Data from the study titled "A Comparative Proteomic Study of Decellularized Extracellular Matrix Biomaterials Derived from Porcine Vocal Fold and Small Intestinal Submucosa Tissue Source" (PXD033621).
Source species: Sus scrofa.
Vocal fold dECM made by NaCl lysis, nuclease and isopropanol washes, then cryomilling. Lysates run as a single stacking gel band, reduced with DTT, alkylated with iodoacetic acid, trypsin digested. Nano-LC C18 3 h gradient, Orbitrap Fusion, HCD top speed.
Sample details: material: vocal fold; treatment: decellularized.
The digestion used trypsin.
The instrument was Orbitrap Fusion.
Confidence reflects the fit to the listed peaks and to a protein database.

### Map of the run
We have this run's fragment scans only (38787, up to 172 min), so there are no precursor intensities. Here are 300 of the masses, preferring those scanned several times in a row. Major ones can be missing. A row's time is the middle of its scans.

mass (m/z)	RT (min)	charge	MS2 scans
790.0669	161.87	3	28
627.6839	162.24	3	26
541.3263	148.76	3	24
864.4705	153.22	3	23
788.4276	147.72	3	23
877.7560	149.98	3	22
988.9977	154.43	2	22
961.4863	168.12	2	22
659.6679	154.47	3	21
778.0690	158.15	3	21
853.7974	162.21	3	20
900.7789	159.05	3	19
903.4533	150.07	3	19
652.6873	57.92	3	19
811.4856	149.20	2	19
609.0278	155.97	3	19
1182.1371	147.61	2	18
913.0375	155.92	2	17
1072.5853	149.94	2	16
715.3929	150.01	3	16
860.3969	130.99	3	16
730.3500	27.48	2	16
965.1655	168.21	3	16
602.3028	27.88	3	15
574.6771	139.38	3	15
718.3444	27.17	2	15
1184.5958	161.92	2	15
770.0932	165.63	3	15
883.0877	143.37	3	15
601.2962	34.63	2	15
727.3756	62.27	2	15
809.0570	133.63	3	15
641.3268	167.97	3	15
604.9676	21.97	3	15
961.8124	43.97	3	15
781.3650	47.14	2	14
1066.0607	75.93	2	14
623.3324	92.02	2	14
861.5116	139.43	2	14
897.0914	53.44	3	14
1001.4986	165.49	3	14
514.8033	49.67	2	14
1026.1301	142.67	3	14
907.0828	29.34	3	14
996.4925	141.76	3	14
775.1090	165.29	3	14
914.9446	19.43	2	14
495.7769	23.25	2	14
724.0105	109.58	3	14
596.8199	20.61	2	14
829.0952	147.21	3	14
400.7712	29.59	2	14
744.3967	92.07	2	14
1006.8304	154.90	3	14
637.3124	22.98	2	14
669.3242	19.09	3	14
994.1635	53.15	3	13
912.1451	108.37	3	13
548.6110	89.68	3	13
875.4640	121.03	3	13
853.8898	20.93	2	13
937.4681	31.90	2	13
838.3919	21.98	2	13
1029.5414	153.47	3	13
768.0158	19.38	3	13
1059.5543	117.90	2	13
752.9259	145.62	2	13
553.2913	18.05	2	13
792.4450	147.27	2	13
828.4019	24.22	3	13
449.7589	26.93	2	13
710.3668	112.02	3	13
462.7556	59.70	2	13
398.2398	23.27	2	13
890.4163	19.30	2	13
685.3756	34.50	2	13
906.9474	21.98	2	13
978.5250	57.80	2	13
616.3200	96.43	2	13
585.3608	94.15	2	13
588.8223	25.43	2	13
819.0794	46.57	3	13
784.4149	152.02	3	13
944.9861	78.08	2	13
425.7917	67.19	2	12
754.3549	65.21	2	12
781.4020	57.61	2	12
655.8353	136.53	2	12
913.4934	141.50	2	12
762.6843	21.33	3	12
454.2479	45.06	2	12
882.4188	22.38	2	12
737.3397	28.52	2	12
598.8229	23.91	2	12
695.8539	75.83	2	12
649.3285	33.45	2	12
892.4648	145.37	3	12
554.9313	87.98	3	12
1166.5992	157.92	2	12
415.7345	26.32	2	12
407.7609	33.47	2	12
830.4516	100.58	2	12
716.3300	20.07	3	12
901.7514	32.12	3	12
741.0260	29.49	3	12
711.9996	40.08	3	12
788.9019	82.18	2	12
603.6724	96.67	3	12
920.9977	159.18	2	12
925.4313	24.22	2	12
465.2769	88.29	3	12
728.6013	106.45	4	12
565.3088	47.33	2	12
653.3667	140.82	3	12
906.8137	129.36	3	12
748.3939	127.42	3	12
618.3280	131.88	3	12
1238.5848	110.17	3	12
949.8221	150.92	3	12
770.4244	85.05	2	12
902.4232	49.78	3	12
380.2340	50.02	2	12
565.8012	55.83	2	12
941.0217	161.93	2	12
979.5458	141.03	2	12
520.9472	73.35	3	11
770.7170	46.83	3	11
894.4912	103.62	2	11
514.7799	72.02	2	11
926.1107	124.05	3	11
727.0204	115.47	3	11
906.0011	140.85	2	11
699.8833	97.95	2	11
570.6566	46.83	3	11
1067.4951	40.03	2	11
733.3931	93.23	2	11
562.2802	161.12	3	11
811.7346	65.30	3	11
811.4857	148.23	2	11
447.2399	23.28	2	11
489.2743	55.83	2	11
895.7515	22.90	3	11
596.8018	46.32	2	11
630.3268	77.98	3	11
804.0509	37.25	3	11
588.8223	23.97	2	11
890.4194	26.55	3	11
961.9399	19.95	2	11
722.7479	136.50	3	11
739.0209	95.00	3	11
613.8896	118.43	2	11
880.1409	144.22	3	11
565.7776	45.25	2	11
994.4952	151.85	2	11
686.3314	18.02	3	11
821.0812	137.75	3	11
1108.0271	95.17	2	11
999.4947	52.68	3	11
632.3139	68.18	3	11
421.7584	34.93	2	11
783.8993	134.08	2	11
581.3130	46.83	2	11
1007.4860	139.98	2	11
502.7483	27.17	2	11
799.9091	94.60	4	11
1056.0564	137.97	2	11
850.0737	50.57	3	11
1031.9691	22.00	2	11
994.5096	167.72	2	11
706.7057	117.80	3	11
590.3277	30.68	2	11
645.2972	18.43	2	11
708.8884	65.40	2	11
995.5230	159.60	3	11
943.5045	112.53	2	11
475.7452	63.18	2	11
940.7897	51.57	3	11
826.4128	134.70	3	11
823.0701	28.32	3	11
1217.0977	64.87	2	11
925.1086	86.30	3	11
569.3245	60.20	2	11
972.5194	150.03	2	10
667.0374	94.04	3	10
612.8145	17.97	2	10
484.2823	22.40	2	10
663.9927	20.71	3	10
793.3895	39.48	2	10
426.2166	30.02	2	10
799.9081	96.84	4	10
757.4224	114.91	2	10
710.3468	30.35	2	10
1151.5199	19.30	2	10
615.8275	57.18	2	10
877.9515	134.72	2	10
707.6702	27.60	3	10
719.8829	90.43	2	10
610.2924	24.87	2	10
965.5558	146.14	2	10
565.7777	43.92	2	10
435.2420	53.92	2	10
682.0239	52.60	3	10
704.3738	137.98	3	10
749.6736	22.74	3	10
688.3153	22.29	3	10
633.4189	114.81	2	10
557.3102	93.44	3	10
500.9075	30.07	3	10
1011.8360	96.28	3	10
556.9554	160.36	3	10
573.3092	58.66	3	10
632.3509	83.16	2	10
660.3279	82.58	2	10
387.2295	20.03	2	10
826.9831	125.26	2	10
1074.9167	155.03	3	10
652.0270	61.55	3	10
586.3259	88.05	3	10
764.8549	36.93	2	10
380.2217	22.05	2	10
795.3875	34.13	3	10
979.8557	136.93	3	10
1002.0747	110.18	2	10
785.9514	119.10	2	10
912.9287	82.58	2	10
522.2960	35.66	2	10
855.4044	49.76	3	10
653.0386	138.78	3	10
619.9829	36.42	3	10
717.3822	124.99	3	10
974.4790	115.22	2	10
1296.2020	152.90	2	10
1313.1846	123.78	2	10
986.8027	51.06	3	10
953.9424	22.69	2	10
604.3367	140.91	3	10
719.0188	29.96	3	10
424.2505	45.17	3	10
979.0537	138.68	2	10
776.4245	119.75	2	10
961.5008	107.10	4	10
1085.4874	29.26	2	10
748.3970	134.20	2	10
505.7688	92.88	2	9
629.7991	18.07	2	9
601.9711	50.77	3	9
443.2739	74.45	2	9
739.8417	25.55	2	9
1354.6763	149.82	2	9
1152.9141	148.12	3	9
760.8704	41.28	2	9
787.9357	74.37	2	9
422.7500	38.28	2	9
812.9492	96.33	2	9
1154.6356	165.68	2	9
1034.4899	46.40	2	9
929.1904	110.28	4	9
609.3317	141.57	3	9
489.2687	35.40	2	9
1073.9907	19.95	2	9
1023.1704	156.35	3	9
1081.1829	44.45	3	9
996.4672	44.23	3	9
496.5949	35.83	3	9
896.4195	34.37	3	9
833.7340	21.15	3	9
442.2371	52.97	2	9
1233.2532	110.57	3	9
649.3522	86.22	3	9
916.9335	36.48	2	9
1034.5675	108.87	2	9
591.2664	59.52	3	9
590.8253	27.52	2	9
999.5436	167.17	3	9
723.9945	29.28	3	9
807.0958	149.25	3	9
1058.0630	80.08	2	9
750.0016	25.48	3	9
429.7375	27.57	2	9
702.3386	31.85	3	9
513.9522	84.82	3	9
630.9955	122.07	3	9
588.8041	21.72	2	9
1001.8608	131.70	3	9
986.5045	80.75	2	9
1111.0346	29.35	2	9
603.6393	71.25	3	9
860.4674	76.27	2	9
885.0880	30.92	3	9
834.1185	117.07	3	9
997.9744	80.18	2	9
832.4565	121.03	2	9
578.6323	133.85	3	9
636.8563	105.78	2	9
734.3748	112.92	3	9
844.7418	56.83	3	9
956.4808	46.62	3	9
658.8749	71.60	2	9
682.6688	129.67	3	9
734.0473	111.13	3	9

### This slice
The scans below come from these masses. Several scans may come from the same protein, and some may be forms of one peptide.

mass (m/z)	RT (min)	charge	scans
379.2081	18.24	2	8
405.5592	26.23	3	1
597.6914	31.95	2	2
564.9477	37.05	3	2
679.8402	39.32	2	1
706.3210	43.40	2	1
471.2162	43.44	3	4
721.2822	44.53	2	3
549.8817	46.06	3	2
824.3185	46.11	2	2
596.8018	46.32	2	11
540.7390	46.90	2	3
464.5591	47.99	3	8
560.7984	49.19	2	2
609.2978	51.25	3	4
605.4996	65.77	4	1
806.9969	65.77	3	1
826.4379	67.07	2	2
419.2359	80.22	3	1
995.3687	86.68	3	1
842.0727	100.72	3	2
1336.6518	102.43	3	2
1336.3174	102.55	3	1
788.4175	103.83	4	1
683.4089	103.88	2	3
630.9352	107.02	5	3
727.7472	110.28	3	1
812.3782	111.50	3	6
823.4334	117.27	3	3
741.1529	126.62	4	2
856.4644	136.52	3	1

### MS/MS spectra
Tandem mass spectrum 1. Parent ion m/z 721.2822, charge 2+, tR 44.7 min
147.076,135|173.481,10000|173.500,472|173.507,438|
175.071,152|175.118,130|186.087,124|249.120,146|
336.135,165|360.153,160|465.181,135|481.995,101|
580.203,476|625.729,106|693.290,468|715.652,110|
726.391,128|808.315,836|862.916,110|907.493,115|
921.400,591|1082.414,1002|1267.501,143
Ions assigned: 147.076 -> a2, 175.071 -> b2, 175.118 -> y1, 336.135 -> y2, 360.153 -> b4, 465.181 -> y3, 580.203 -> y4, 693.290 -> y5, 808.315 -> y6, 921.400 -> y7, 1082.414 -> y8, 1267.501 -> y10
Call: SSGQC(+58.01)LDIDEC(+58.01)R
Chance of being right: 0.99
Lower-ranked matches: n/a
Source protein: Fibulin-5 (FBLN5, A0A8D1IY11)

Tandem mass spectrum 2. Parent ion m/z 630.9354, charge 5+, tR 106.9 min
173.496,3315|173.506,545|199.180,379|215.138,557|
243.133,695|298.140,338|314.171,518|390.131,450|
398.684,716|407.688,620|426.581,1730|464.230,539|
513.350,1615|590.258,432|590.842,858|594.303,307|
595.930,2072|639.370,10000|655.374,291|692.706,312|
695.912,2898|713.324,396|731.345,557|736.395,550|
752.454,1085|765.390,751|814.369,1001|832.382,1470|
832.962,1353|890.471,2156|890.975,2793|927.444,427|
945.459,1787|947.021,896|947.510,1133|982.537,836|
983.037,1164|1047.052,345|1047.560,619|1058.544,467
Ions assigned: 215.138 -> int(TL), 243.133 -> int(LE), 314.171 -> int(LEA), 390.131 -> int(LDC(+58.01)), 407.688 -> b9-18^2, 426.581 -> y11^3, 464.230 -> b10-18^2, 513.350 -> y4, 590.842 -> y10^2, 594.303 -> b12^2, 639.370 -> y11^2, 695.912 -> y12^2, 713.324 -> b8-18, 752.454 -> y13^2, 814.369 -> b9-18, 832.382 -> b9, 832.962 -> y14^2, 890.471 -> y15^2, 890.975 -> y15^2 13C, 927.444 -> b10-18, 945.459 -> b10, 947.021 -> y16^2, 982.537 -> y17^2, 983.037 -> y17^2 13C, 1047.052 -> y18^2, 1047.560 -> y18^2 13C, 1058.544 -> b11
Call: KDGNASGTTLLEALDC(+58.01)ILPPTRPTDKPLR
Chance of being right: 0.90
Lower-ranked matches: n/a
Source protein: Elongation factor 1-alpha (EEF1A, Q0PY11)

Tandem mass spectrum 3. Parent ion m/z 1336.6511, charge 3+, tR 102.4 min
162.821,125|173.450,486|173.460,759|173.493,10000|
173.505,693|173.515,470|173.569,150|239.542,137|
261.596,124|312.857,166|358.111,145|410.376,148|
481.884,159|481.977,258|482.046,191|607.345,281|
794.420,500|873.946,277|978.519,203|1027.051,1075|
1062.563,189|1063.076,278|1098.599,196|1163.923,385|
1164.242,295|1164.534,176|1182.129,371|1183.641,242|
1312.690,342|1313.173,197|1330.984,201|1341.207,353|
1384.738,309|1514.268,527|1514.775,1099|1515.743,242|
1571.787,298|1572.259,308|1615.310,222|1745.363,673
Ions assigned: 607.345 -> y10^2, 794.420 -> y13^2, 978.519 -> y17^2, 1027.051 -> y18^2, 1062.563 -> y19^2, 1098.599 -> y9-18, 1182.129 -> y22^2, 1330.984 -> parent-17^3, 1514.268 -> y28^2, 1514.775 -> y28^2 13C, 1571.787 -> y29^2, 1615.310 -> y30^2, 1745.363 -> y32^2
Call: GPYSNPYSN(+0.98)PYSGPYPAAAPPLSAPNYPTISRPLIC(+58.01)R
Chance of being right: 0.55
Lower-ranked matches: n/a
Source protein: Fibulin-5 (FBLN5, A0A8D1IY11), if the peptide is right

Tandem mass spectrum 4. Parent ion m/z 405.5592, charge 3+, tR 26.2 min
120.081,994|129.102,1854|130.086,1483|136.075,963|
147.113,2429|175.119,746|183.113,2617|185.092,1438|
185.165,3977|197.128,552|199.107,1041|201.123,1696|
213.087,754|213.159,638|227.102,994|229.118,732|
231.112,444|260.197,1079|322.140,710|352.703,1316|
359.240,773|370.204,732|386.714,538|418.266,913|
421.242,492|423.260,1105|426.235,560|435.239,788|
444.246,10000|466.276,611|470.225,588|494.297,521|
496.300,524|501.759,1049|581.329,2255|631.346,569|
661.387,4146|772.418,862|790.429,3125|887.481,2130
Ions assigned: 129.102 -> y1-18, 130.086 -> y1-17, 147.113 -> y1, 185.092 -> int(DP-28), 185.165 -> a2, 199.107 -> int(PE-28), 201.123 -> y4-17^2, 213.087 -> int(DP), 213.159 -> b2, 227.102 -> int(PE), 229.118 -> int(LD), 260.197 -> y2, 386.714 -> y7-18^2, 418.266 -> y4, 435.239 -> y8-18^2, 444.246 -> y8^2, 470.225 -> int(PEGK(+58.01)), 501.759 -> y9^2, 661.387 -> y6, 772.418 -> y7-18, 790.429 -> y7, 887.481 -> y8
Call: VLDPEGK(+58.01)GTIK
Chance of being right: 0.75
Lower-ranked matches: n/a
Source protein: HUMMLC2B (HUMMLC2B, A1XQT5), if the peptide is right

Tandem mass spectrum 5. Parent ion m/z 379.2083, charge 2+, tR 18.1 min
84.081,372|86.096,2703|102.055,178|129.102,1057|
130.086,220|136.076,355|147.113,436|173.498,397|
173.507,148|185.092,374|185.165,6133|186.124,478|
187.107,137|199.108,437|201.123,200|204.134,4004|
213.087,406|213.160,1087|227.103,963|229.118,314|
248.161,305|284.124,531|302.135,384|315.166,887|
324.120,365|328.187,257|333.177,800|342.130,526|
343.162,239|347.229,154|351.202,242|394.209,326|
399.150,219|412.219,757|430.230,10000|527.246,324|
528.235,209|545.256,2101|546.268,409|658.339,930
Ions assigned: 84.081 -> immonium K-17, 86.096 -> immonium L/I, 102.055 -> immonium E, 129.102 -> y1-18, 130.086 -> y1-17, 147.113 -> y1, 185.092 -> int(DP-28), 185.165 -> a2, 186.124 -> y2-18, 187.107 -> y2-17, 199.108 -> int(PE-28), 201.123 -> int(LD-28), 204.134 -> y2, 213.087 -> int(DP), 213.160 -> b2, 227.103 -> int(PE), 229.118 -> int(LD), 284.124 -> int(PEG), 315.166 -> y3-18, 324.120 -> int(DPE-18), 328.187 -> b3, 333.177 -> y3, 342.130 -> int(DPE), 399.150 -> int(DPEG), 412.219 -> y4-18, 430.230 -> y4, 527.246 -> y5-18, 528.235 -> y5-17, 545.256 -> y5, 658.339 -> y6
Call: VLDPEGK
Chance of being right: 0.99
Lower-ranked matches: n/a
Source protein: HUMMLC2B (HUMMLC2B, A1XQT5)

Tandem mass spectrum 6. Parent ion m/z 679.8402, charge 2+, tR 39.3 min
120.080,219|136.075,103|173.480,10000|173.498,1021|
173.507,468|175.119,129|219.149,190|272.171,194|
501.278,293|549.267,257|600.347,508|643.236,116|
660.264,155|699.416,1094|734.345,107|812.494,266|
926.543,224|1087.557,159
Ions assigned: 175.119 -> y1, 272.171 -> y2, 501.278 -> y4, 600.347 -> y5, 643.236 -> b6-17, 660.264 -> b6, 699.416 -> y6, 812.494 -> y7, 926.543 -> y8, 1087.557 -> y9
Call: AAEC(+58.01)NIVVTQPR
Chance of being right: 0.99
Lower-ranked matches: n/a
Source protein: ATP-dependent RNA helicase A (DHX9, A0A8D1SV51)

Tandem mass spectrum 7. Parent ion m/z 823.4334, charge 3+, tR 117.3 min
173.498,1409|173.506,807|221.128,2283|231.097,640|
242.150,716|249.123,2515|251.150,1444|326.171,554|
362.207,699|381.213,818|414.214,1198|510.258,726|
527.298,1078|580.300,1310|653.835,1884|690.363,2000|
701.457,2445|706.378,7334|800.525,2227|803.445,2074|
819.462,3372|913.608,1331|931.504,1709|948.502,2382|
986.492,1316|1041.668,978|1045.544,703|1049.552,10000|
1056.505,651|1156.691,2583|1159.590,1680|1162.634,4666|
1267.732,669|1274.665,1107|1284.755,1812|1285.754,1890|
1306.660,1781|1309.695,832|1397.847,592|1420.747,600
Ions assigned: 231.097 -> int(TE), 242.150 -> int(LQ), 251.150 -> b2, 326.171 -> int(PVE), 381.213 -> y3, 414.214 -> b3, 510.258 -> y4, 527.298 -> b4, 580.300 -> b9^2, 653.835 -> b10^2, 690.363 -> b5, 706.378 -> y6, 803.445 -> b6, 819.462 -> y7, 931.504 -> b7, 948.502 -> y8, 1045.544 -> b8, 1049.552 -> y9, 1159.590 -> b9, 1162.634 -> y10, 1306.660 -> b10, 1309.695 -> y11
Call: IHYLYLQNNFITELPVESFK
Chance of being right: 0.99
Lower-ranked matches: n/a
Source protein: Proline and arginine rich end leucine rich repeat protein (PRELP, A0A8D0N186)
Likely co-fragmented peptide: TFIQDQLVSLQILK (2+), giving 249.123 -> b2, 362.207 -> b3, 701.457 -> y6, 800.525 -> y7, 913.608 -> y8, 1041.668 -> y9, 1156.691 -> y10, 1284.755 -> y11

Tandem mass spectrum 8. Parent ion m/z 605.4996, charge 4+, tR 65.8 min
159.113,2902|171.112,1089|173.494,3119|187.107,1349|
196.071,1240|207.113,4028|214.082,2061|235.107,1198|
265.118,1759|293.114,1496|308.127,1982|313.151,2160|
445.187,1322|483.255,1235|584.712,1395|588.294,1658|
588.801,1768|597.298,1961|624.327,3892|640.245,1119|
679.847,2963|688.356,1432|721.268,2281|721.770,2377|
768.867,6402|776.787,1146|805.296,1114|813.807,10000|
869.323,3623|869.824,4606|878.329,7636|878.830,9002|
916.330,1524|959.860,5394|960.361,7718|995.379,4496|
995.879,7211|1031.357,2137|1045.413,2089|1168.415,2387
Ions assigned: 159.113 -> int(SV-28), 171.112 -> int(VA), 187.107 -> int(SV), 207.113 -> int(AY-28), 214.082 -> b3-18, 235.107 -> int(AY), 265.118 -> int(YE-28), 293.114 -> int(YE), 308.127 -> y2, 313.151 -> b4-18, 445.187 -> y3, 483.255 -> b6-18, 584.712 -> y8^2, 640.245 -> y14^3, 721.268 -> y10^2, 721.770 -> y10^2 13C, 776.787 -> y11-17^2, 805.296 -> y12-17^2, 813.807 -> y12^2, 869.323 -> y13-18^2, 869.824 -> y13-18^2 13C, 878.329 -> y13^2, 878.830 -> y13^2 13C, 916.330 -> y6, 959.860 -> y14^2, 960.361 -> y14^2 13C, 995.379 -> y15^2, 995.879 -> y15^2 13C, 1031.357 -> y7, 1168.415 -> y8
Call: GSSVVAYEGQSWHDYC(+58.01)FHC(+58.01)K
Chance of being right: 0.99
Lower-ranked matches: n/a
Source protein: Four and a half LIM domains protein 1 (F6PXR6)

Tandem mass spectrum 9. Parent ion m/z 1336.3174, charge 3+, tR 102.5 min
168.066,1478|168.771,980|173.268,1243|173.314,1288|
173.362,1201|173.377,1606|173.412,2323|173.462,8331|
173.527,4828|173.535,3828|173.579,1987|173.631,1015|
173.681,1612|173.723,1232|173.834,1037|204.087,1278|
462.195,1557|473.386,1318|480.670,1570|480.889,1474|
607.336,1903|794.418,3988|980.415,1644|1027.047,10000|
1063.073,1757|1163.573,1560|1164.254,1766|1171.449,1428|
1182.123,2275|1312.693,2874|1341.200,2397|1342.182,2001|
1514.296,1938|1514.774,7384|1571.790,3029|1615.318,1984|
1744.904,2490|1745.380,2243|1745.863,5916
Ions assigned: 462.195 -> int(PYSN), 607.336 -> y10^2, 794.418 -> y13^2, 980.415 -> b9, 1027.047 -> y18^2, 1182.123 -> y22^2, 1514.296 -> y28^2
Call: GPYSNPYSNPYSGPYPAAAPPLSAPNYPTISRPLIC(+58.01)R
Chance of being right: 0.60
Lower-ranked matches: n/a
Source protein: Fibulin-5 (FBLN5, A0A8D1IY11), if the peptide is right

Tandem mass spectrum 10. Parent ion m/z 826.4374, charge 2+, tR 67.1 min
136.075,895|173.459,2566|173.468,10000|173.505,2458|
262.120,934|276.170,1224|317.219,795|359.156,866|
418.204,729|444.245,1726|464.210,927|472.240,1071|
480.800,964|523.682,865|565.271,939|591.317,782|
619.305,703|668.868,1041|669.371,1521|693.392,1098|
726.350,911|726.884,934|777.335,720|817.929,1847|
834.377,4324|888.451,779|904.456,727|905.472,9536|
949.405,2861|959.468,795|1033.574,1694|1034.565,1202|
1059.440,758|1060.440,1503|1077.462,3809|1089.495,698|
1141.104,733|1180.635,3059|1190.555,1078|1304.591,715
Ions assigned: 317.219 -> y3, 359.156 -> int(SDGV), 444.245 -> a5, 472.240 -> b5, 591.317 -> a6, 619.305 -> b6, 668.868 -> y12^2, 669.371 -> y12^2 13C, 693.392 -> y6, 817.929 -> parent-17^2, 888.451 -> y8-17, 905.472 -> y8, 1033.574 -> y9, 1180.635 -> y10
Call: LSDGVFKPDTFQGLK
Chance of being right: 0.90
Lower-ranked matches: n/a
Source protein: Proline and arginine rich end leucine rich repeat protein (PRELP, A0A8D0N186)

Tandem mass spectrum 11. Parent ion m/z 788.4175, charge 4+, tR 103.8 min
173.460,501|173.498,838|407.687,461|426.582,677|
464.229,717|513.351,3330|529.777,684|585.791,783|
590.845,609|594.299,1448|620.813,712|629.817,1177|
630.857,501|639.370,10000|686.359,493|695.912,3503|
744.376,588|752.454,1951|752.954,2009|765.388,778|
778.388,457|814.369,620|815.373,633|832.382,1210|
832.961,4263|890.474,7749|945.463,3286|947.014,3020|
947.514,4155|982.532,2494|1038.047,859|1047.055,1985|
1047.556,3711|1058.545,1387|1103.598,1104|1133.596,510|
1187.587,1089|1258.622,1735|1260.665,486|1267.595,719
The same neutral mass as scan 2, at another charge, but 3 min earlier. Shared peaks include that scan's y11^3, y12^2, y13^2, y14^2, y15^2, y16^2, y17^2 and y18^2.
Ions assigned: 407.687 -> b9-18^2, 426.582 -> y11^3, 464.229 -> b10-18^2, 513.351 -> y4, 529.777 -> b11^2, 585.791 -> b12-17^2, 590.845 -> y10^2, 594.299 -> b12^2, 620.813 -> b13-18^2, 629.817 -> b13^2, 630.857 -> y11-17^2, 639.370 -> y11^2, 686.359 -> b14^2, 695.912 -> y12^2, 752.454 -> y13^2, 752.954 -> y13^2 13C, 814.369 -> b9-18, 815.373 -> b16-18^2, 832.382 -> b9, 832.961 -> y14^2, 890.474 -> y15^2, 945.463 -> b10, 947.014 -> y16^2, 947.514 -> y16^2 13C, 982.532 -> y17^2, 1038.047 -> y18-18^2, 1047.055 -> y18^2, 1047.556 -> y18^2 13C, 1058.545 -> b11, 1103.598 -> y19^2, 1187.587 -> b12, 1258.622 -> b13
Call: KDGNASGTTLLEALDC(+58.01)ILPPTRPTDKPLR
Chance of being right: 0.90
Lower-ranked matches: n/a
Source protein: Elongation factor 1-alpha (EEF1A, Q0PY11)

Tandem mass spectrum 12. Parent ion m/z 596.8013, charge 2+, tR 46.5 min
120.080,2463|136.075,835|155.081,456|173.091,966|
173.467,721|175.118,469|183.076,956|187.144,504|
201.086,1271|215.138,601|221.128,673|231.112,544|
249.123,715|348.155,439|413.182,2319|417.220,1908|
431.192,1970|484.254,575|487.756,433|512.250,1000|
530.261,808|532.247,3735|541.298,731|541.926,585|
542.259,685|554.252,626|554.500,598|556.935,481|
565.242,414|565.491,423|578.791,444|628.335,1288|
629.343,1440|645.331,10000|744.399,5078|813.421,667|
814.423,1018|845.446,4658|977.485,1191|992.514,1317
Ions assigned: 120.080 -> immonium F, 173.091 -> a2, 175.118 -> y1, 183.076 -> b2-18, 201.086 -> b2, 221.128 -> int(FT-28), 231.112 -> int(FT-18), 249.123 -> int(FT), 348.155 -> b3, 417.220 -> y3, 431.192 -> b4-18, 487.756 -> y8-18^2, 530.261 -> b5-18, 532.247 -> y4, 645.331 -> y5, 744.399 -> y6, 845.446 -> y7, 992.514 -> y8
Call: EAFTVIDQNR
Chance of being right: 0.99
Lower-ranked matches: n/a
Source protein: HUMMLC2B (HUMMLC2B, A1XQT5)

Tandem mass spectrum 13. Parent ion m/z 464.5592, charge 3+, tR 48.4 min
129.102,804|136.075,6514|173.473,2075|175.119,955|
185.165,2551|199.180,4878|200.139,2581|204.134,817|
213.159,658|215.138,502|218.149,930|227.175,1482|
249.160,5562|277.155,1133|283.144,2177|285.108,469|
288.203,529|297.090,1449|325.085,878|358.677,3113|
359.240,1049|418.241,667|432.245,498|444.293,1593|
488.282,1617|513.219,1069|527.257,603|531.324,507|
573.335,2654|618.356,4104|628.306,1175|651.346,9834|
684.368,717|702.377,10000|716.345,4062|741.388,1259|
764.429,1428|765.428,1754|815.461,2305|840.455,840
Ions assigned: 129.102 -> y1-18, 136.075 -> immonium Y, 200.139 -> a2, 218.149 -> y2, 527.257 -> y5, 628.306 -> y6, 741.388 -> y7, 840.455 -> y8
Call: NIC(+58.01)YVITHGDAK
Chance of being right: 0.90
Lower-ranked matches: n/a
Source protein: HUMMLC2B (HUMMLC2B, A1XQT5)
Likely co-fragmented peptide: YLYEIAR (2+), giving 175.119 -> y1, 277.155 -> b2, 359.240 -> y3, 488.282 -> y4, 651.346 -> y5, 764.429 -> y6

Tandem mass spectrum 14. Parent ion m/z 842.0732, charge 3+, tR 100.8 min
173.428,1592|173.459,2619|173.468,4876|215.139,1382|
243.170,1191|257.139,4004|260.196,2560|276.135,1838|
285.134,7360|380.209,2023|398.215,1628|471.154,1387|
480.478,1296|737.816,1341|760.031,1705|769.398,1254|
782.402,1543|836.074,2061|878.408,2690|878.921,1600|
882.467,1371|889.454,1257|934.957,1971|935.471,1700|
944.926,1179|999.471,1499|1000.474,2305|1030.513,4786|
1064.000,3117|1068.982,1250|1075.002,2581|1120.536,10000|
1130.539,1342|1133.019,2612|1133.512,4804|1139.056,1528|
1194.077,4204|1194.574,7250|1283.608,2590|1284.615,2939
Ions assigned: 215.139 -> int(LT), 243.170 -> y2-17, 257.139 -> a2, 260.196 -> y2, 285.134 -> b2, 380.209 -> b3-18, 398.215 -> b3, 769.398 -> b6, 836.074 -> parent-18^3, 878.408 -> y14^2, 882.467 -> b7, 934.957 -> y15^2, 999.471 -> y16^2, 1064.000 -> y17^2, 1120.536 -> y18^2, 1133.019 -> b18^2, 1133.512 -> b18^2 13C, 1194.077 -> y19^2, 1194.574 -> y19^2 13C
Call: HFLEELLTTQC(+58.01)DRFSQEEIK
Chance of being right: 0.90
Lower-ranked matches: n/a
Source protein: HUMMLC2B (HUMMLC2B, A1XQT5)

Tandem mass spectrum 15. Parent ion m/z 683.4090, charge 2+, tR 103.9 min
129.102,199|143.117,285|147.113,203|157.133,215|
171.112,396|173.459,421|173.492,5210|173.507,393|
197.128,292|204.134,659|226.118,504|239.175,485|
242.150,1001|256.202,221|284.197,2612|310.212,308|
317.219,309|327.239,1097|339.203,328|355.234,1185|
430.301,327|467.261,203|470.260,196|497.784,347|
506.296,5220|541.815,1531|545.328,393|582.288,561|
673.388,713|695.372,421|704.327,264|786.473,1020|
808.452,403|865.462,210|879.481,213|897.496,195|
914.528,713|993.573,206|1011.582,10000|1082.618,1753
Ions assigned: 129.102 -> y1-18, 143.117 -> a2, 147.113 -> y1, 171.112 -> b2, 204.134 -> y2, 226.118 -> int(PQ), 242.150 -> int(QI), 256.202 -> a3, 284.197 -> b3, 317.219 -> y3, 327.239 -> a4, 339.203 -> int(PQI), 355.234 -> b4, 430.301 -> y4, 467.261 -> int(PQIQ), 470.260 -> int(IQDL), 497.784 -> y9-17^2, 506.296 -> y9^2, 541.815 -> y10^2, 545.328 -> y5, 582.288 -> int(PQIQD), 673.388 -> y6, 695.372 -> int(PQIQDL), 786.473 -> y7, 897.496 -> y8-17, 914.528 -> y8, 993.573 -> y9-18, 1011.582 -> y9, 1082.618 -> y10
Call: LGIAPQIQDLLGK
Chance of being right: 0.99
Lower-ranked matches: n/a
Source protein: IQ motif containing GTPase activating protein 2 (IQGAP2, A0A8D2A983)

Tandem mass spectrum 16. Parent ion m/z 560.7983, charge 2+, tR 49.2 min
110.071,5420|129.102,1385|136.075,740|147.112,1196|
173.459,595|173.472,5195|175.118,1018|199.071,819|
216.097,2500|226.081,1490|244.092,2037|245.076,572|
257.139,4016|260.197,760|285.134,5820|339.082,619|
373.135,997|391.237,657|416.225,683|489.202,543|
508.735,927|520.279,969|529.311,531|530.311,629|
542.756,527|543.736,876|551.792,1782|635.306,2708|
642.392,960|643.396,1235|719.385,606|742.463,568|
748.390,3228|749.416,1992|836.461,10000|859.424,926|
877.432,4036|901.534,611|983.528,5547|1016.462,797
Ions assigned: 110.071 -> immonium H, 136.075 -> immonium Y, 175.118 -> y1, 257.139 -> a2, 285.134 -> b2, 551.792 -> parent-18^2, 836.461 -> y7, 983.528 -> y8
Call: HFSGLQYLR
Chance of being right: 0.99
Lower-ranked matches: n/a
Source protein: Lumican (LUM, A0A8D1H059)
Likely co-fragmented peptide: NEEIDEMIK (2+), giving 147.112 -> y1, 244.092 -> b2, 260.197 -> y2, 373.135 -> b3, 391.237 -> y3, 520.279 -> y4, 635.306 -> y5, 748.390 -> y6, 877.432 -> y7

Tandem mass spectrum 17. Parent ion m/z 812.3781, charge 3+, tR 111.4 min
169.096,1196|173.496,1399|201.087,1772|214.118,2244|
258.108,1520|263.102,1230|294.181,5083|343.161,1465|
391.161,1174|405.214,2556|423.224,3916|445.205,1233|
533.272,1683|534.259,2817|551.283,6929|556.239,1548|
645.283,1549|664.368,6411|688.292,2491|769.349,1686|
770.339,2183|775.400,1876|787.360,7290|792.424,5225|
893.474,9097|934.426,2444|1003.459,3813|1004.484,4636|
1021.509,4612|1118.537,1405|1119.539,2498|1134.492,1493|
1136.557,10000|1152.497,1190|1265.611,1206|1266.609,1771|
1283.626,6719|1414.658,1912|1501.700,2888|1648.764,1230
Ions assigned: 201.087 -> int(AE), 214.118 -> b3, 258.108 -> int(QE), 263.102 -> int(FD), 294.181 -> y2, 343.161 -> b4, 391.161 -> int(FDQ), 405.214 -> y3-18, 423.224 -> y3, 533.272 -> y4-18, 534.259 -> y4-17, 551.283 -> y4, 556.239 -> b7-18, 664.368 -> y5, 688.292 -> b8, 769.349 -> b9-18, 770.339 -> b9-17, 775.400 -> y6-17, 787.360 -> b9, 792.424 -> y6, 893.474 -> y7, 934.426 -> b10, 1118.537 -> y9-18, 1119.539 -> y9-17, 1134.492 -> b12-18, 1136.557 -> y9, 1152.497 -> b12, 1265.611 -> y10-18, 1266.609 -> y10-17, 1283.626 -> y10, 1414.658 -> y11, 1501.700 -> y12, 1648.764 -> y13
Call: AAAEGSSNVFSMFDQTQIQEFK
Chance of being right: 0.99
Lower-ranked matches: n/a
Source protein: HUMMLC2B (HUMMLC2B, A1XQT5)

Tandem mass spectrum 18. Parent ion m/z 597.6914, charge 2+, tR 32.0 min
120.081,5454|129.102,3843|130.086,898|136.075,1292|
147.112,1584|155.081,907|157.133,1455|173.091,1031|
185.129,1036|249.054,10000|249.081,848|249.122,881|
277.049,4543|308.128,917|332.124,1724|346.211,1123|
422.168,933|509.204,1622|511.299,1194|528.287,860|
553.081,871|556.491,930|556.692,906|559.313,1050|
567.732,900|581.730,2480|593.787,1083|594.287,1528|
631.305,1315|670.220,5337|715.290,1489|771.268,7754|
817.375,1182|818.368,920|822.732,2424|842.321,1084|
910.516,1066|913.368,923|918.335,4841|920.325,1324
Ions assigned: 120.081 -> immonium F, 129.102 -> y1-18, 130.086 -> y1-17, 147.112 -> y1, 249.054 -> a2, 249.122 -> int(FT), 277.049 -> b2, 308.128 -> y2, 422.168 -> y3, 509.204 -> y4, 670.220 -> y5, 771.268 -> y6, 918.335 -> y7
Call: DC(+58.01)FTC(+58.01)SNC(+58.01)K
Chance of being right: 0.99
Lower-ranked matches: n/a
Source protein: Four and a half LIM domains protein 1 (F6PXR6)

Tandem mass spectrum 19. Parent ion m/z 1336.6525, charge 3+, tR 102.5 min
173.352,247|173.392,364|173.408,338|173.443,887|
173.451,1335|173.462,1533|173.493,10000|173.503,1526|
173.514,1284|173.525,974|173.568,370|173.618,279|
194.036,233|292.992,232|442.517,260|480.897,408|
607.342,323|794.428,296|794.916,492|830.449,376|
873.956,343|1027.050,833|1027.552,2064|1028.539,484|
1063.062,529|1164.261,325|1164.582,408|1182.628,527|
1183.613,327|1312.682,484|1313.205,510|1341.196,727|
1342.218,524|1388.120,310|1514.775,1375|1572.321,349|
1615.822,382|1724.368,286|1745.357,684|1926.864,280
Ions assigned: 607.342 -> y10^2, 794.916 -> y13^2, 873.956 -> y15^2, 1027.552 -> y18^2, 1063.062 -> y19^2, 1182.628 -> y22^2, 1312.682 -> y24^2, 1341.196 -> y25^2, 1514.775 -> y28^2, 1745.357 -> y32^2
Call: GPYSNPYSNPYSGPYPAAAPPLSAPN(+0.98)YPTISRPLIC(+58.01)R
Chance of being right: 0.85
Lower-ranked matches: n/a
Source protein: Fibulin-5 (FBLN5, A0A8D1IY11)

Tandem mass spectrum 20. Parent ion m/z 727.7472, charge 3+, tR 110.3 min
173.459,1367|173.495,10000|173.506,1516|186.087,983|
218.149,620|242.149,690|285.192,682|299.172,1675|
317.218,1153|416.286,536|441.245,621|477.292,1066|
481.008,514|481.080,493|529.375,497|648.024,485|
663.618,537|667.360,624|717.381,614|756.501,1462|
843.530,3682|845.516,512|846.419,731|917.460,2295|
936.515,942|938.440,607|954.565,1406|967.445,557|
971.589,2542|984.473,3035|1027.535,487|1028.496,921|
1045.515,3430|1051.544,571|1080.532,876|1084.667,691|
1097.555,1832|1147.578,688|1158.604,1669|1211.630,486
Ions assigned: 218.149 -> y2, 242.149 -> int(AGI), 299.172 -> int(GIQ), 317.218 -> y3, 416.286 -> y4, 441.245 -> b5, 477.292 -> y10-18^2, 529.375 -> y5, 756.501 -> y8, 843.530 -> y9, 954.565 -> y10-17, 967.445 -> b11-17, 971.589 -> y10, 984.473 -> b11, 1080.532 -> b12-17, 1084.667 -> y11, 1097.555 -> b12
Call: AAGIQGNLSGDLLQSGGLLVVAK
Chance of being right: 0.90
Lower-ranked matches: n/a
Source protein: Prostamide/prostaglandin F synthase (PRXL2B, A9CQL8)

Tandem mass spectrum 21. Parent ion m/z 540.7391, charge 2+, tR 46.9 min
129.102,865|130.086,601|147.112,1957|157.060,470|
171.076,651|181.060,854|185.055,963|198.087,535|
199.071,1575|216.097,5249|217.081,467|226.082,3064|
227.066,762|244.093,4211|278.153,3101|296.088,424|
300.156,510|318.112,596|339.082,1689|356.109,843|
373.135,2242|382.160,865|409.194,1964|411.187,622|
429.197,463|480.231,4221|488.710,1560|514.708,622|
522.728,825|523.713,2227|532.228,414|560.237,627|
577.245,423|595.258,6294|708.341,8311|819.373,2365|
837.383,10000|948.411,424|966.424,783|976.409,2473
Ions assigned: 129.102 -> y1-18, 130.086 -> y1-17, 147.112 -> y1, 216.097 -> a2, 226.082 -> b2-18, 227.066 -> b2-17, 244.093 -> b2, 278.153 -> y2, 300.156 -> int(LDA), 318.112 -> int(DAM), 356.109 -> b3-17, 373.135 -> b3, 409.194 -> y3, 429.197 -> int(ELDA), 480.231 -> y4, 532.228 -> parent-17^2, 577.245 -> y5-18, 595.258 -> y5, 708.341 -> y6, 819.373 -> y7-18, 837.383 -> y7, 948.411 -> y8-18, 966.424 -> y8
Call: NEELDAMMK
Chance of being right: 0.99
Lower-ranked matches: n/a
Source protein: HUMMLC2B (HUMMLC2B, A1XQT5)

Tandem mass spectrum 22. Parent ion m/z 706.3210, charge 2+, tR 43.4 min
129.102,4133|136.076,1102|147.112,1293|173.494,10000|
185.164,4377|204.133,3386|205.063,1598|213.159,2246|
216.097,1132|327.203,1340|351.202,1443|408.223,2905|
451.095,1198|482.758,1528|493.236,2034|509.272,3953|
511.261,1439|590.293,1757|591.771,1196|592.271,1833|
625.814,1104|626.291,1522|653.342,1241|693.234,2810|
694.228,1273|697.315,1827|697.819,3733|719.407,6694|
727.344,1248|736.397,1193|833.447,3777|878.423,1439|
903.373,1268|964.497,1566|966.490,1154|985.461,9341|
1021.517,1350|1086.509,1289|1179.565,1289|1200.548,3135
Ions assigned: 129.102 -> y1-18, 147.112 -> y1, 204.133 -> y2, 205.063 -> a2, 351.202 -> y3, 408.223 -> y4, 451.095 -> b4, 509.272 -> y5, 590.293 -> y11^2, 625.814 -> y12^2, 693.234 -> b6, 697.315 -> parent-18^2, 719.407 -> y7, 833.447 -> y8, 903.373 -> b8
Call: C(+58.01)AGC(+58.01)KNPITGFGK
Chance of being right: 0.99
Lower-ranked matches: n/a
Source protein: Four and a half LIM domains protein 1 (F6PXR6)

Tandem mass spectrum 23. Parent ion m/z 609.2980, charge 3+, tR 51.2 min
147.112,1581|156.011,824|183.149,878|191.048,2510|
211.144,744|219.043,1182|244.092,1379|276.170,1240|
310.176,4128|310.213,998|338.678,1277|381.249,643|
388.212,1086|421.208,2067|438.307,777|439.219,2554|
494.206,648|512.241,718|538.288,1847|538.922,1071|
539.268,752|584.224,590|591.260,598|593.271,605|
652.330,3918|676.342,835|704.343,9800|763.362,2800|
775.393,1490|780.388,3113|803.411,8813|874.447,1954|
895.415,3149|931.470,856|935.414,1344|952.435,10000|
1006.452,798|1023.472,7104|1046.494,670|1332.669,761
Ions assigned: 147.112 -> y1, 183.149 -> int(PI-28), 191.048 -> a2, 211.144 -> int(PI), 219.043 -> b2, 244.092 -> int(DQ), 276.170 -> int(FK), 310.176 -> y2, 310.213 -> int(PIV), 381.249 -> int(PIVA), 421.208 -> y3-18, 438.307 -> int(KPIV), 439.219 -> y3, 494.206 -> b4, 512.241 -> y9^2, 538.288 -> y4, 591.260 -> b5, 652.330 -> y5, 704.343 -> b6, 763.362 -> y6-17, 780.388 -> y6, 803.411 -> b7, 874.447 -> b8, 895.415 -> y7, 931.470 -> b9, 935.414 -> y8-17, 952.435 -> y8, 1006.452 -> y9-17, 1023.472 -> y9, 1046.494 -> b10, 1332.669 -> y12
Call: GC(+58.01)FKPIVAGDQNVEYK
Chance of being right: 0.99
Lower-ranked matches: n/a
Source protein: Four and a half LIM domains protein 1 (F6PXR6)

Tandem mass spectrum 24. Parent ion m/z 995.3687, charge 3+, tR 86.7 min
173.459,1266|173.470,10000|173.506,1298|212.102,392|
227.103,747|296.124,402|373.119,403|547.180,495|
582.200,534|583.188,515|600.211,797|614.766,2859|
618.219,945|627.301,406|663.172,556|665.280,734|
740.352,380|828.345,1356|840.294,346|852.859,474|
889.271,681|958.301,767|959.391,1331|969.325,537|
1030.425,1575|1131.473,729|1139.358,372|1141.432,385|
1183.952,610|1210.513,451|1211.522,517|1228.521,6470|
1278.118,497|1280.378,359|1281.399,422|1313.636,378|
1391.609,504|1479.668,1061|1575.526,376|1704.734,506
Ions assigned: 212.102 -> int(PN), 227.103 -> int(PE), 373.119 -> int(PNC(+58.01)), 547.180 -> b5, 600.211 -> b6-18, 614.766 -> y10^2, 618.219 -> b6, 663.172 -> int(PEC(+58.01)NC(+58.01)), 665.280 -> y5, 828.345 -> y6, 852.859 -> y14^2, 959.391 -> y7, 1030.425 -> y8, 1131.473 -> y9, 1183.952 -> y19^2, 1210.513 -> y10-18, 1211.522 -> y10-18 13C, 1228.521 -> y10, 1280.378 -> b11, 1391.609 -> y11, 1575.526 -> b14-18, 1704.734 -> y14
Call: SSPNC(+58.01)APEC(+58.01)NC(+58.01)PESYPTAMYC(+58.01)DELK
Chance of being right: 0.90
Lower-ranked matches: n/a
Source protein: Lumican (LUM, A0A8D1H059)

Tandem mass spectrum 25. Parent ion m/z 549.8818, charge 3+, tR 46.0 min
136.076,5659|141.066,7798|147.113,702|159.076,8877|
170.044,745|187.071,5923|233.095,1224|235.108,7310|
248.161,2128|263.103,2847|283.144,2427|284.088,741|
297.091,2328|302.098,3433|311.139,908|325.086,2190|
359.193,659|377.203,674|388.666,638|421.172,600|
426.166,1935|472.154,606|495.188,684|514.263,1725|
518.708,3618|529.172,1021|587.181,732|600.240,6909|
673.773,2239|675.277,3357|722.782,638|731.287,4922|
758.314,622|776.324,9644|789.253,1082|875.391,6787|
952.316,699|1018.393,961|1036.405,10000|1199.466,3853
Ions assigned: 136.076 -> immonium Y, 147.113 -> y1, 159.076 -> a2, 187.071 -> b2, 235.108 -> int(DF-28), 248.161 -> y2, 263.103 -> int(DF), 283.144 -> int(FY-28), 284.088 -> b3-18, 297.091 -> int(YC(+58.01)-28), 302.098 -> b3, 311.139 -> int(FY), 325.086 -> int(YC(+58.01)), 359.193 -> y3-18, 377.203 -> y3, 388.666 -> y6^2, 426.166 -> int(DFY), 472.154 -> int(FYC(+58.01)), 514.263 -> y4, 518.708 -> y8^2, 529.172 -> int(TC(+58.01)HE), 587.181 -> int(DFYC(+58.01)), 600.240 -> y9^2, 673.773 -> y10^2, 675.277 -> y5, 731.287 -> y11^2, 758.314 -> y6-18, 776.324 -> y6, 875.391 -> y7, 1018.393 -> y8-18, 1036.405 -> y8, 1199.466 -> y9
Call: GEDFYC(+58.01)VTC(+58.01)HETK
Chance of being right: 0.99
Lower-ranked matches: n/a
Source protein: Four and a half LIM domains protein 1 (F6PXR6)

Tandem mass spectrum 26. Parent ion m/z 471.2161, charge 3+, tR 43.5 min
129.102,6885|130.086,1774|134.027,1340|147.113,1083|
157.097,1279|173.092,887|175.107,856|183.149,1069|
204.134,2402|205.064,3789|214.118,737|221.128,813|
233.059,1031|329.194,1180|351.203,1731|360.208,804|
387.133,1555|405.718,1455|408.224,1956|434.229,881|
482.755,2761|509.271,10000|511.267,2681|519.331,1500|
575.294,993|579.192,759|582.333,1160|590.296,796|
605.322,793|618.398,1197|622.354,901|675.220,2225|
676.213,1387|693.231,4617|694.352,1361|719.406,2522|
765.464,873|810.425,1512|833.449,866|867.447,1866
The same neutral mass as scan 22, at another charge and at about the same time. Recurring here: scan 22's y1, y2, y3, y4, y5, y7, y8 and y11^2.
Ions assigned: 129.102 -> y1-18, 130.086 -> y1-17, 134.027 -> a1, 147.113 -> y1, 204.134 -> y2, 205.064 -> a2, 233.059 -> b2, 351.203 -> y3, 360.208 -> y7^2, 387.133 -> b7-17^2, 408.224 -> y4, 509.271 -> y5, 579.192 -> b5, 590.296 -> y11^2, 622.354 -> y6, 675.220 -> b6-18, 693.231 -> b6, 719.406 -> y7, 833.449 -> y8
Call: C(+58.01)AGC(+58.01)KNPITGFGK
Chance of being right: 0.99
Lower-ranked matches: n/a
Source protein: Four and a half LIM domains protein 1 (F6PXR6)

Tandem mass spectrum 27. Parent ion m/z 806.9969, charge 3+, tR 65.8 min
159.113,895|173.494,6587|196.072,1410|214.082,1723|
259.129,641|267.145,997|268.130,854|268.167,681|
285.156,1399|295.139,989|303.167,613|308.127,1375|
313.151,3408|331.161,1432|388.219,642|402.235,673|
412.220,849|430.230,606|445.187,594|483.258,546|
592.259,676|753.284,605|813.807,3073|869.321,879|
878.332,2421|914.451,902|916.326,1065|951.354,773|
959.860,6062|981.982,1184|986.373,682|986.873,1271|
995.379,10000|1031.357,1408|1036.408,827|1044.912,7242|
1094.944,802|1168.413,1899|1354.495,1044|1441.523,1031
The same neutral mass as scan 8, at another charge and at about the same time. The peaks in common include scan 8's y3, y6, y7, y8, y12^2, y13^2, y14^2 and y15^2.
Ions assigned: 214.082 -> b3-18, 303.167 -> a4, 308.127 -> y2, 313.151 -> b4-18, 331.161 -> b4, 402.235 -> a5, 412.220 -> b5-18, 430.230 -> b5, 445.187 -> y3, 483.258 -> b6-18, 592.259 -> y4, 813.807 -> y12^2, 869.321 -> y13-18^2, 878.332 -> y13^2, 916.326 -> y6, 951.354 -> y14-17^2, 959.860 -> y14^2, 986.373 -> y15-18^2, 986.873 -> y15-17^2, 995.379 -> y15^2, 1031.357 -> y7, 1036.408 -> y16-17^2, 1044.912 -> y16^2, 1168.413 -> y8, 1354.495 -> y9, 1441.523 -> y10
Call: GSSVVAYEGQSWHDYC(+58.01)FHC(+58.01)K
Chance of being right: 0.99
Lower-ranked matches: n/a
Source protein: Four and a half LIM domains protein 1 (F6PXR6)

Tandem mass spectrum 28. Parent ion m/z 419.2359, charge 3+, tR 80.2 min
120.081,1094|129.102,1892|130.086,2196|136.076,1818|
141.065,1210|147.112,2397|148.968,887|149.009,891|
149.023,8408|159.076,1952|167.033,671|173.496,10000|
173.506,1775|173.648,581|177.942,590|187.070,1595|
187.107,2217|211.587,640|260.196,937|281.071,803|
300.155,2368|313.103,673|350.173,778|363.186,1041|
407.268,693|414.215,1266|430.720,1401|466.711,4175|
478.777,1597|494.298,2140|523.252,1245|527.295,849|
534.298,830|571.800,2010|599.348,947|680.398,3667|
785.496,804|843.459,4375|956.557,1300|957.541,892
Ions assigned: 120.081 -> immonium F, 129.102 -> y1-18, 130.086 -> y1-17, 136.076 -> immonium Y, 147.112 -> y1, 260.196 -> y2, 300.155 -> b3, 407.268 -> y3, 478.777 -> y7^2, 494.298 -> y4, 534.298 -> y8-18^2, 571.800 -> y9^2, 680.398 -> y5, 843.459 -> y6, 956.557 -> y7
Call: LGELYK(+58.01)SFIK
Chance of being right: 0.75
Lower-ranked matches: n/a
Source protein: Beta-enolase (ENO3, Q1KYT0), if the peptide is right

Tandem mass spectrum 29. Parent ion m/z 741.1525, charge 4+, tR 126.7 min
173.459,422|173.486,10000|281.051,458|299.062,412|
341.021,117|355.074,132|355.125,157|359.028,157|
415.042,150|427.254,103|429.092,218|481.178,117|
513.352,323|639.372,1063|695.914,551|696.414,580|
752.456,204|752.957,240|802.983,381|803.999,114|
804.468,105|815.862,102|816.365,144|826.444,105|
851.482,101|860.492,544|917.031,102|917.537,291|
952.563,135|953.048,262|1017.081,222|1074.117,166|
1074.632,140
Ions assigned: 355.125 -> b4-18, 427.254 -> int(LLEA), 513.352 -> y4, 639.372 -> y11^2, 695.914 -> y12^2, 696.414 -> y12^2 13C, 752.456 -> y13^2, 752.957 -> y13^2 13C, 802.983 -> y14^2, 816.365 -> b9, 851.482 -> y15-18^2, 860.492 -> y15^2, 917.031 -> y16^2, 952.563 -> y17^2, 1017.081 -> y18^2
Call: EGN(+0.98)ASGVSLLEALDTILPPTRPTDKPLR
Chance of being right: 0.40
Lower-ranked matches: n/a
Source protein: a variant or close relative of Elongation factor 1-alpha (EEF1A, Q0PY11), if the peptide is right

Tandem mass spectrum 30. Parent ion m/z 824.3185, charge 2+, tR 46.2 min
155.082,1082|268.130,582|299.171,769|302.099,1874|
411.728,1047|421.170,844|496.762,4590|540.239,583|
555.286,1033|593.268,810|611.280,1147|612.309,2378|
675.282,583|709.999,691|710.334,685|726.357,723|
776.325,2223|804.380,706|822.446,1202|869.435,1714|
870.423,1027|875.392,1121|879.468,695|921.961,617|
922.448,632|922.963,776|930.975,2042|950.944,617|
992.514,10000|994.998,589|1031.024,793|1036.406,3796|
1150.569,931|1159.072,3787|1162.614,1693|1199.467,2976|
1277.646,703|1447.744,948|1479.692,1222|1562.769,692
Same neutral mass as scan 25, in a different charge state and at about the same time. The peaks in common include that scan's b3, y5, y6, y7, y8 and y9.
Ions assigned: 302.099 -> b3, 675.282 -> y5, 776.325 -> y6, 875.392 -> y7, 1036.406 -> y8, 1199.467 -> y9
Call: GEDFYC(+58.01)VTC(+58.01)HETK
Chance of being right: 0.99
Lower-ranked matches: n/a
Source protein: Four and a half LIM domains protein 1 (F6PXR6)

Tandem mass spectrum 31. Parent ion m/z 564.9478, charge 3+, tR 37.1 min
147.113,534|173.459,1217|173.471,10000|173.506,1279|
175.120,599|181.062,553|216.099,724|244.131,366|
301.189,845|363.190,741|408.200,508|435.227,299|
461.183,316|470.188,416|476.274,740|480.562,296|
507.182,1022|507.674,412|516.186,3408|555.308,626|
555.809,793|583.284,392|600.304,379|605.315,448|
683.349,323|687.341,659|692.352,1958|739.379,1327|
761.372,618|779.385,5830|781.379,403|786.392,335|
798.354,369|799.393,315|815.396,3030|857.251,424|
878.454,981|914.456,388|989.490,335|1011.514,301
Ions assigned: 147.113 -> y1, 216.099 -> b2, 244.131 -> int(DK), 363.190 -> y3, 408.200 -> b7^2, 476.274 -> y4, 605.315 -> y5, 687.341 -> b6, 692.352 -> y6, 739.379 -> y13^2, 761.372 -> y7-18, 779.385 -> y7, 815.396 -> b7, 878.454 -> y8, 914.456 -> b8, 989.490 -> y9-17
Call: SQDKLDQVSSEISEK
Chance of being right: 0.99
Lower-ranked matches: n/a
Source protein: Very-long-chain 3-oxoacyl-CoA reductase (HSD17B12, A0A4X1SHZ3)

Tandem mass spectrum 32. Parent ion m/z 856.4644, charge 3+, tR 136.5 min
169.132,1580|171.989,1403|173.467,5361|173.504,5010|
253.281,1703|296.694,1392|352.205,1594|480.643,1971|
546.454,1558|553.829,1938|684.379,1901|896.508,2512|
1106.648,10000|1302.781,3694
Ions assigned: 553.829 -> y10^2, 896.508 -> y8, 1106.648 -> y10, 1302.781 -> y12
Call: GAILNISSASGMYPVPLLTIYSATK
Chance of being right: 0.60
Lower-ranked matches: n/a
Source protein: Very-long-chain 3-oxoacyl-CoA reductase (HSD17B12, A0A4X1SHZ3), if the peptide is right

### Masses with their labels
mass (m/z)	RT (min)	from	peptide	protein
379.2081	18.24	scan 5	VLDPEGK	HUMMLC2B
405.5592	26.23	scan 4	VLDPEGK(+58.01)GTIK (uncertain)	HUMMLC2B, if the peptide is right
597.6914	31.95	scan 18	DC(+58.01)FTC(+58.01)SNC(+58.01)K	Four and a half LIM domains protein 1 (F6PXR6)
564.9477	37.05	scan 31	SQDKLDQVSSEISEK	HSD17B12
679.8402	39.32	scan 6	AAEC(+58.01)NIVVTQPR	DHX9
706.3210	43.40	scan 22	C(+58.01)AGC(+58.01)KNPITGFGK	Four and a half LIM domains protein 1 (F6PXR6)
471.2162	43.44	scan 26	C(+58.01)AGC(+58.01)KNPITGFGK	Four and a half LIM domains protein 1 (F6PXR6)
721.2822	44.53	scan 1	SSGQC(+58.01)LDIDEC(+58.01)R	FBLN5
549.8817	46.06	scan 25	GEDFYC(+58.01)VTC(+58.01)HETK	Four and a half LIM domains protein 1 (F6PXR6)
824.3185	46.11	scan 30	GEDFYC(+58.01)VTC(+58.01)HETK	Four and a half LIM domains protein 1 (F6PXR6)
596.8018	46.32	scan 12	EAFTVIDQNR	HUMMLC2B
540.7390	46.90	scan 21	NEELDAMMK	HUMMLC2B
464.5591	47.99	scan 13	NIC(+58.01)YVITHGDAK	HUMMLC2B
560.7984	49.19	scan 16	HFSGLQYLR	LUM
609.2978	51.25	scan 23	GC(+58.01)FKPIVAGDQNVEYK	Four and a half LIM domains protein 1 (F6PXR6)
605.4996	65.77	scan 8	GSSVVAYEGQSWHDYC(+58.01)FHC(+58.01)K	Four and a half LIM domains protein 1 (F6PXR6)
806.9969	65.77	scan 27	GSSVVAYEGQSWHDYC(+58.01)FHC(+58.01)K	Four and a half LIM domains protein 1 (F6PXR6)
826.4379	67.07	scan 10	LSDGVFKPDTFQGLK	PRELP
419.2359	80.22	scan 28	LGELYK(+58.01)SFIK (uncertain)	ENO3, if the peptide is right
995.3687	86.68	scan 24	SSPNC(+58.01)APEC(+58.01)NC(+58.01)PESYPTAMYC(+58.01)DELK	LUM
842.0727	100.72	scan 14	HFLEELLTTQC(+58.01)DRFSQEEIK	HUMMLC2B
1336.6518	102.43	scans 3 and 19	GPYSNPYSNPYSGPYPAAAPPLSAPN(+0.98)YPTISRPLIC(+58.01)R	FBLN5
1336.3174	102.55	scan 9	GPYSNPYSNPYSGPYPAAAPPLSAPNYPTISRPLIC(+58.01)R (uncertain)	FBLN5, if the peptide is right
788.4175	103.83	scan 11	KDGNASGTTLLEALDC(+58.01)ILPPTRPTDKPLR	EEF1A
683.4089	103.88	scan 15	LGIAPQIQDLLGK	IQGAP2
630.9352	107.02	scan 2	KDGNASGTTLLEALDC(+58.01)ILPPTRPTDKPLR	EEF1A
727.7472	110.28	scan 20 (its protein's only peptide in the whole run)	AAGIQGNLSGDLLQSGGLLVVAK	PRXL2B (rests on one peptide)
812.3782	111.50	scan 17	AAAEGSSNVFSMFDQTQIQEFK	HUMMLC2B
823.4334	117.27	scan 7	IHYLYLQNNFITELPVESFK	PRELP
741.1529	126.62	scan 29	EGN(+0.98)ASGVSLLEALDTILPPTRPTDKPLR (only a guess)	a variant or close relative of EEF1A, if the peptide is right
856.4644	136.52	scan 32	GAILNISSASGMYPVPLLTIYSATK (uncertain)	HSD17B12, if the peptide is right

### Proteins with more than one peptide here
- Scans 1 and 19: 2 peptides of Fibulin-5 (FBLN5, A0A8D1IY11). These scans cover residues 51-62 and 93-129 of its 463 residues. Scans 3 and 9 may belong here too.
- Scans 5, 12, 13, 14, 17 and 21: 6 peptides of HUMMLC2B (HUMMLC2B, A1XQT5). These scans cover residues 10-41, 64-72, 106-112, 118-137 and 155-166 of its 169 residues. Scan 4 may belong here too.
- Scans 7 and 10: 2 peptides of Proline and arginine rich end leucine rich repeat protein (PRELP, A0A8D0N186). These scans cover residues 146-165 and 249-263 of its 424 residues.
- Scans 8, 18, 22, 23, 25, 26, 27 and 30: 5 peptides of Four and a half LIM domains protein 1 (F6PXR6). These scans cover residues 147-162, 169-177, 189-201 and 265-297 of its 324 residues.
- Scans 16 and 24: 2 peptides of Lumican (LUM, A0A8D1H059). These scans cover residues 45-69 and 239-247 of its 350 residues.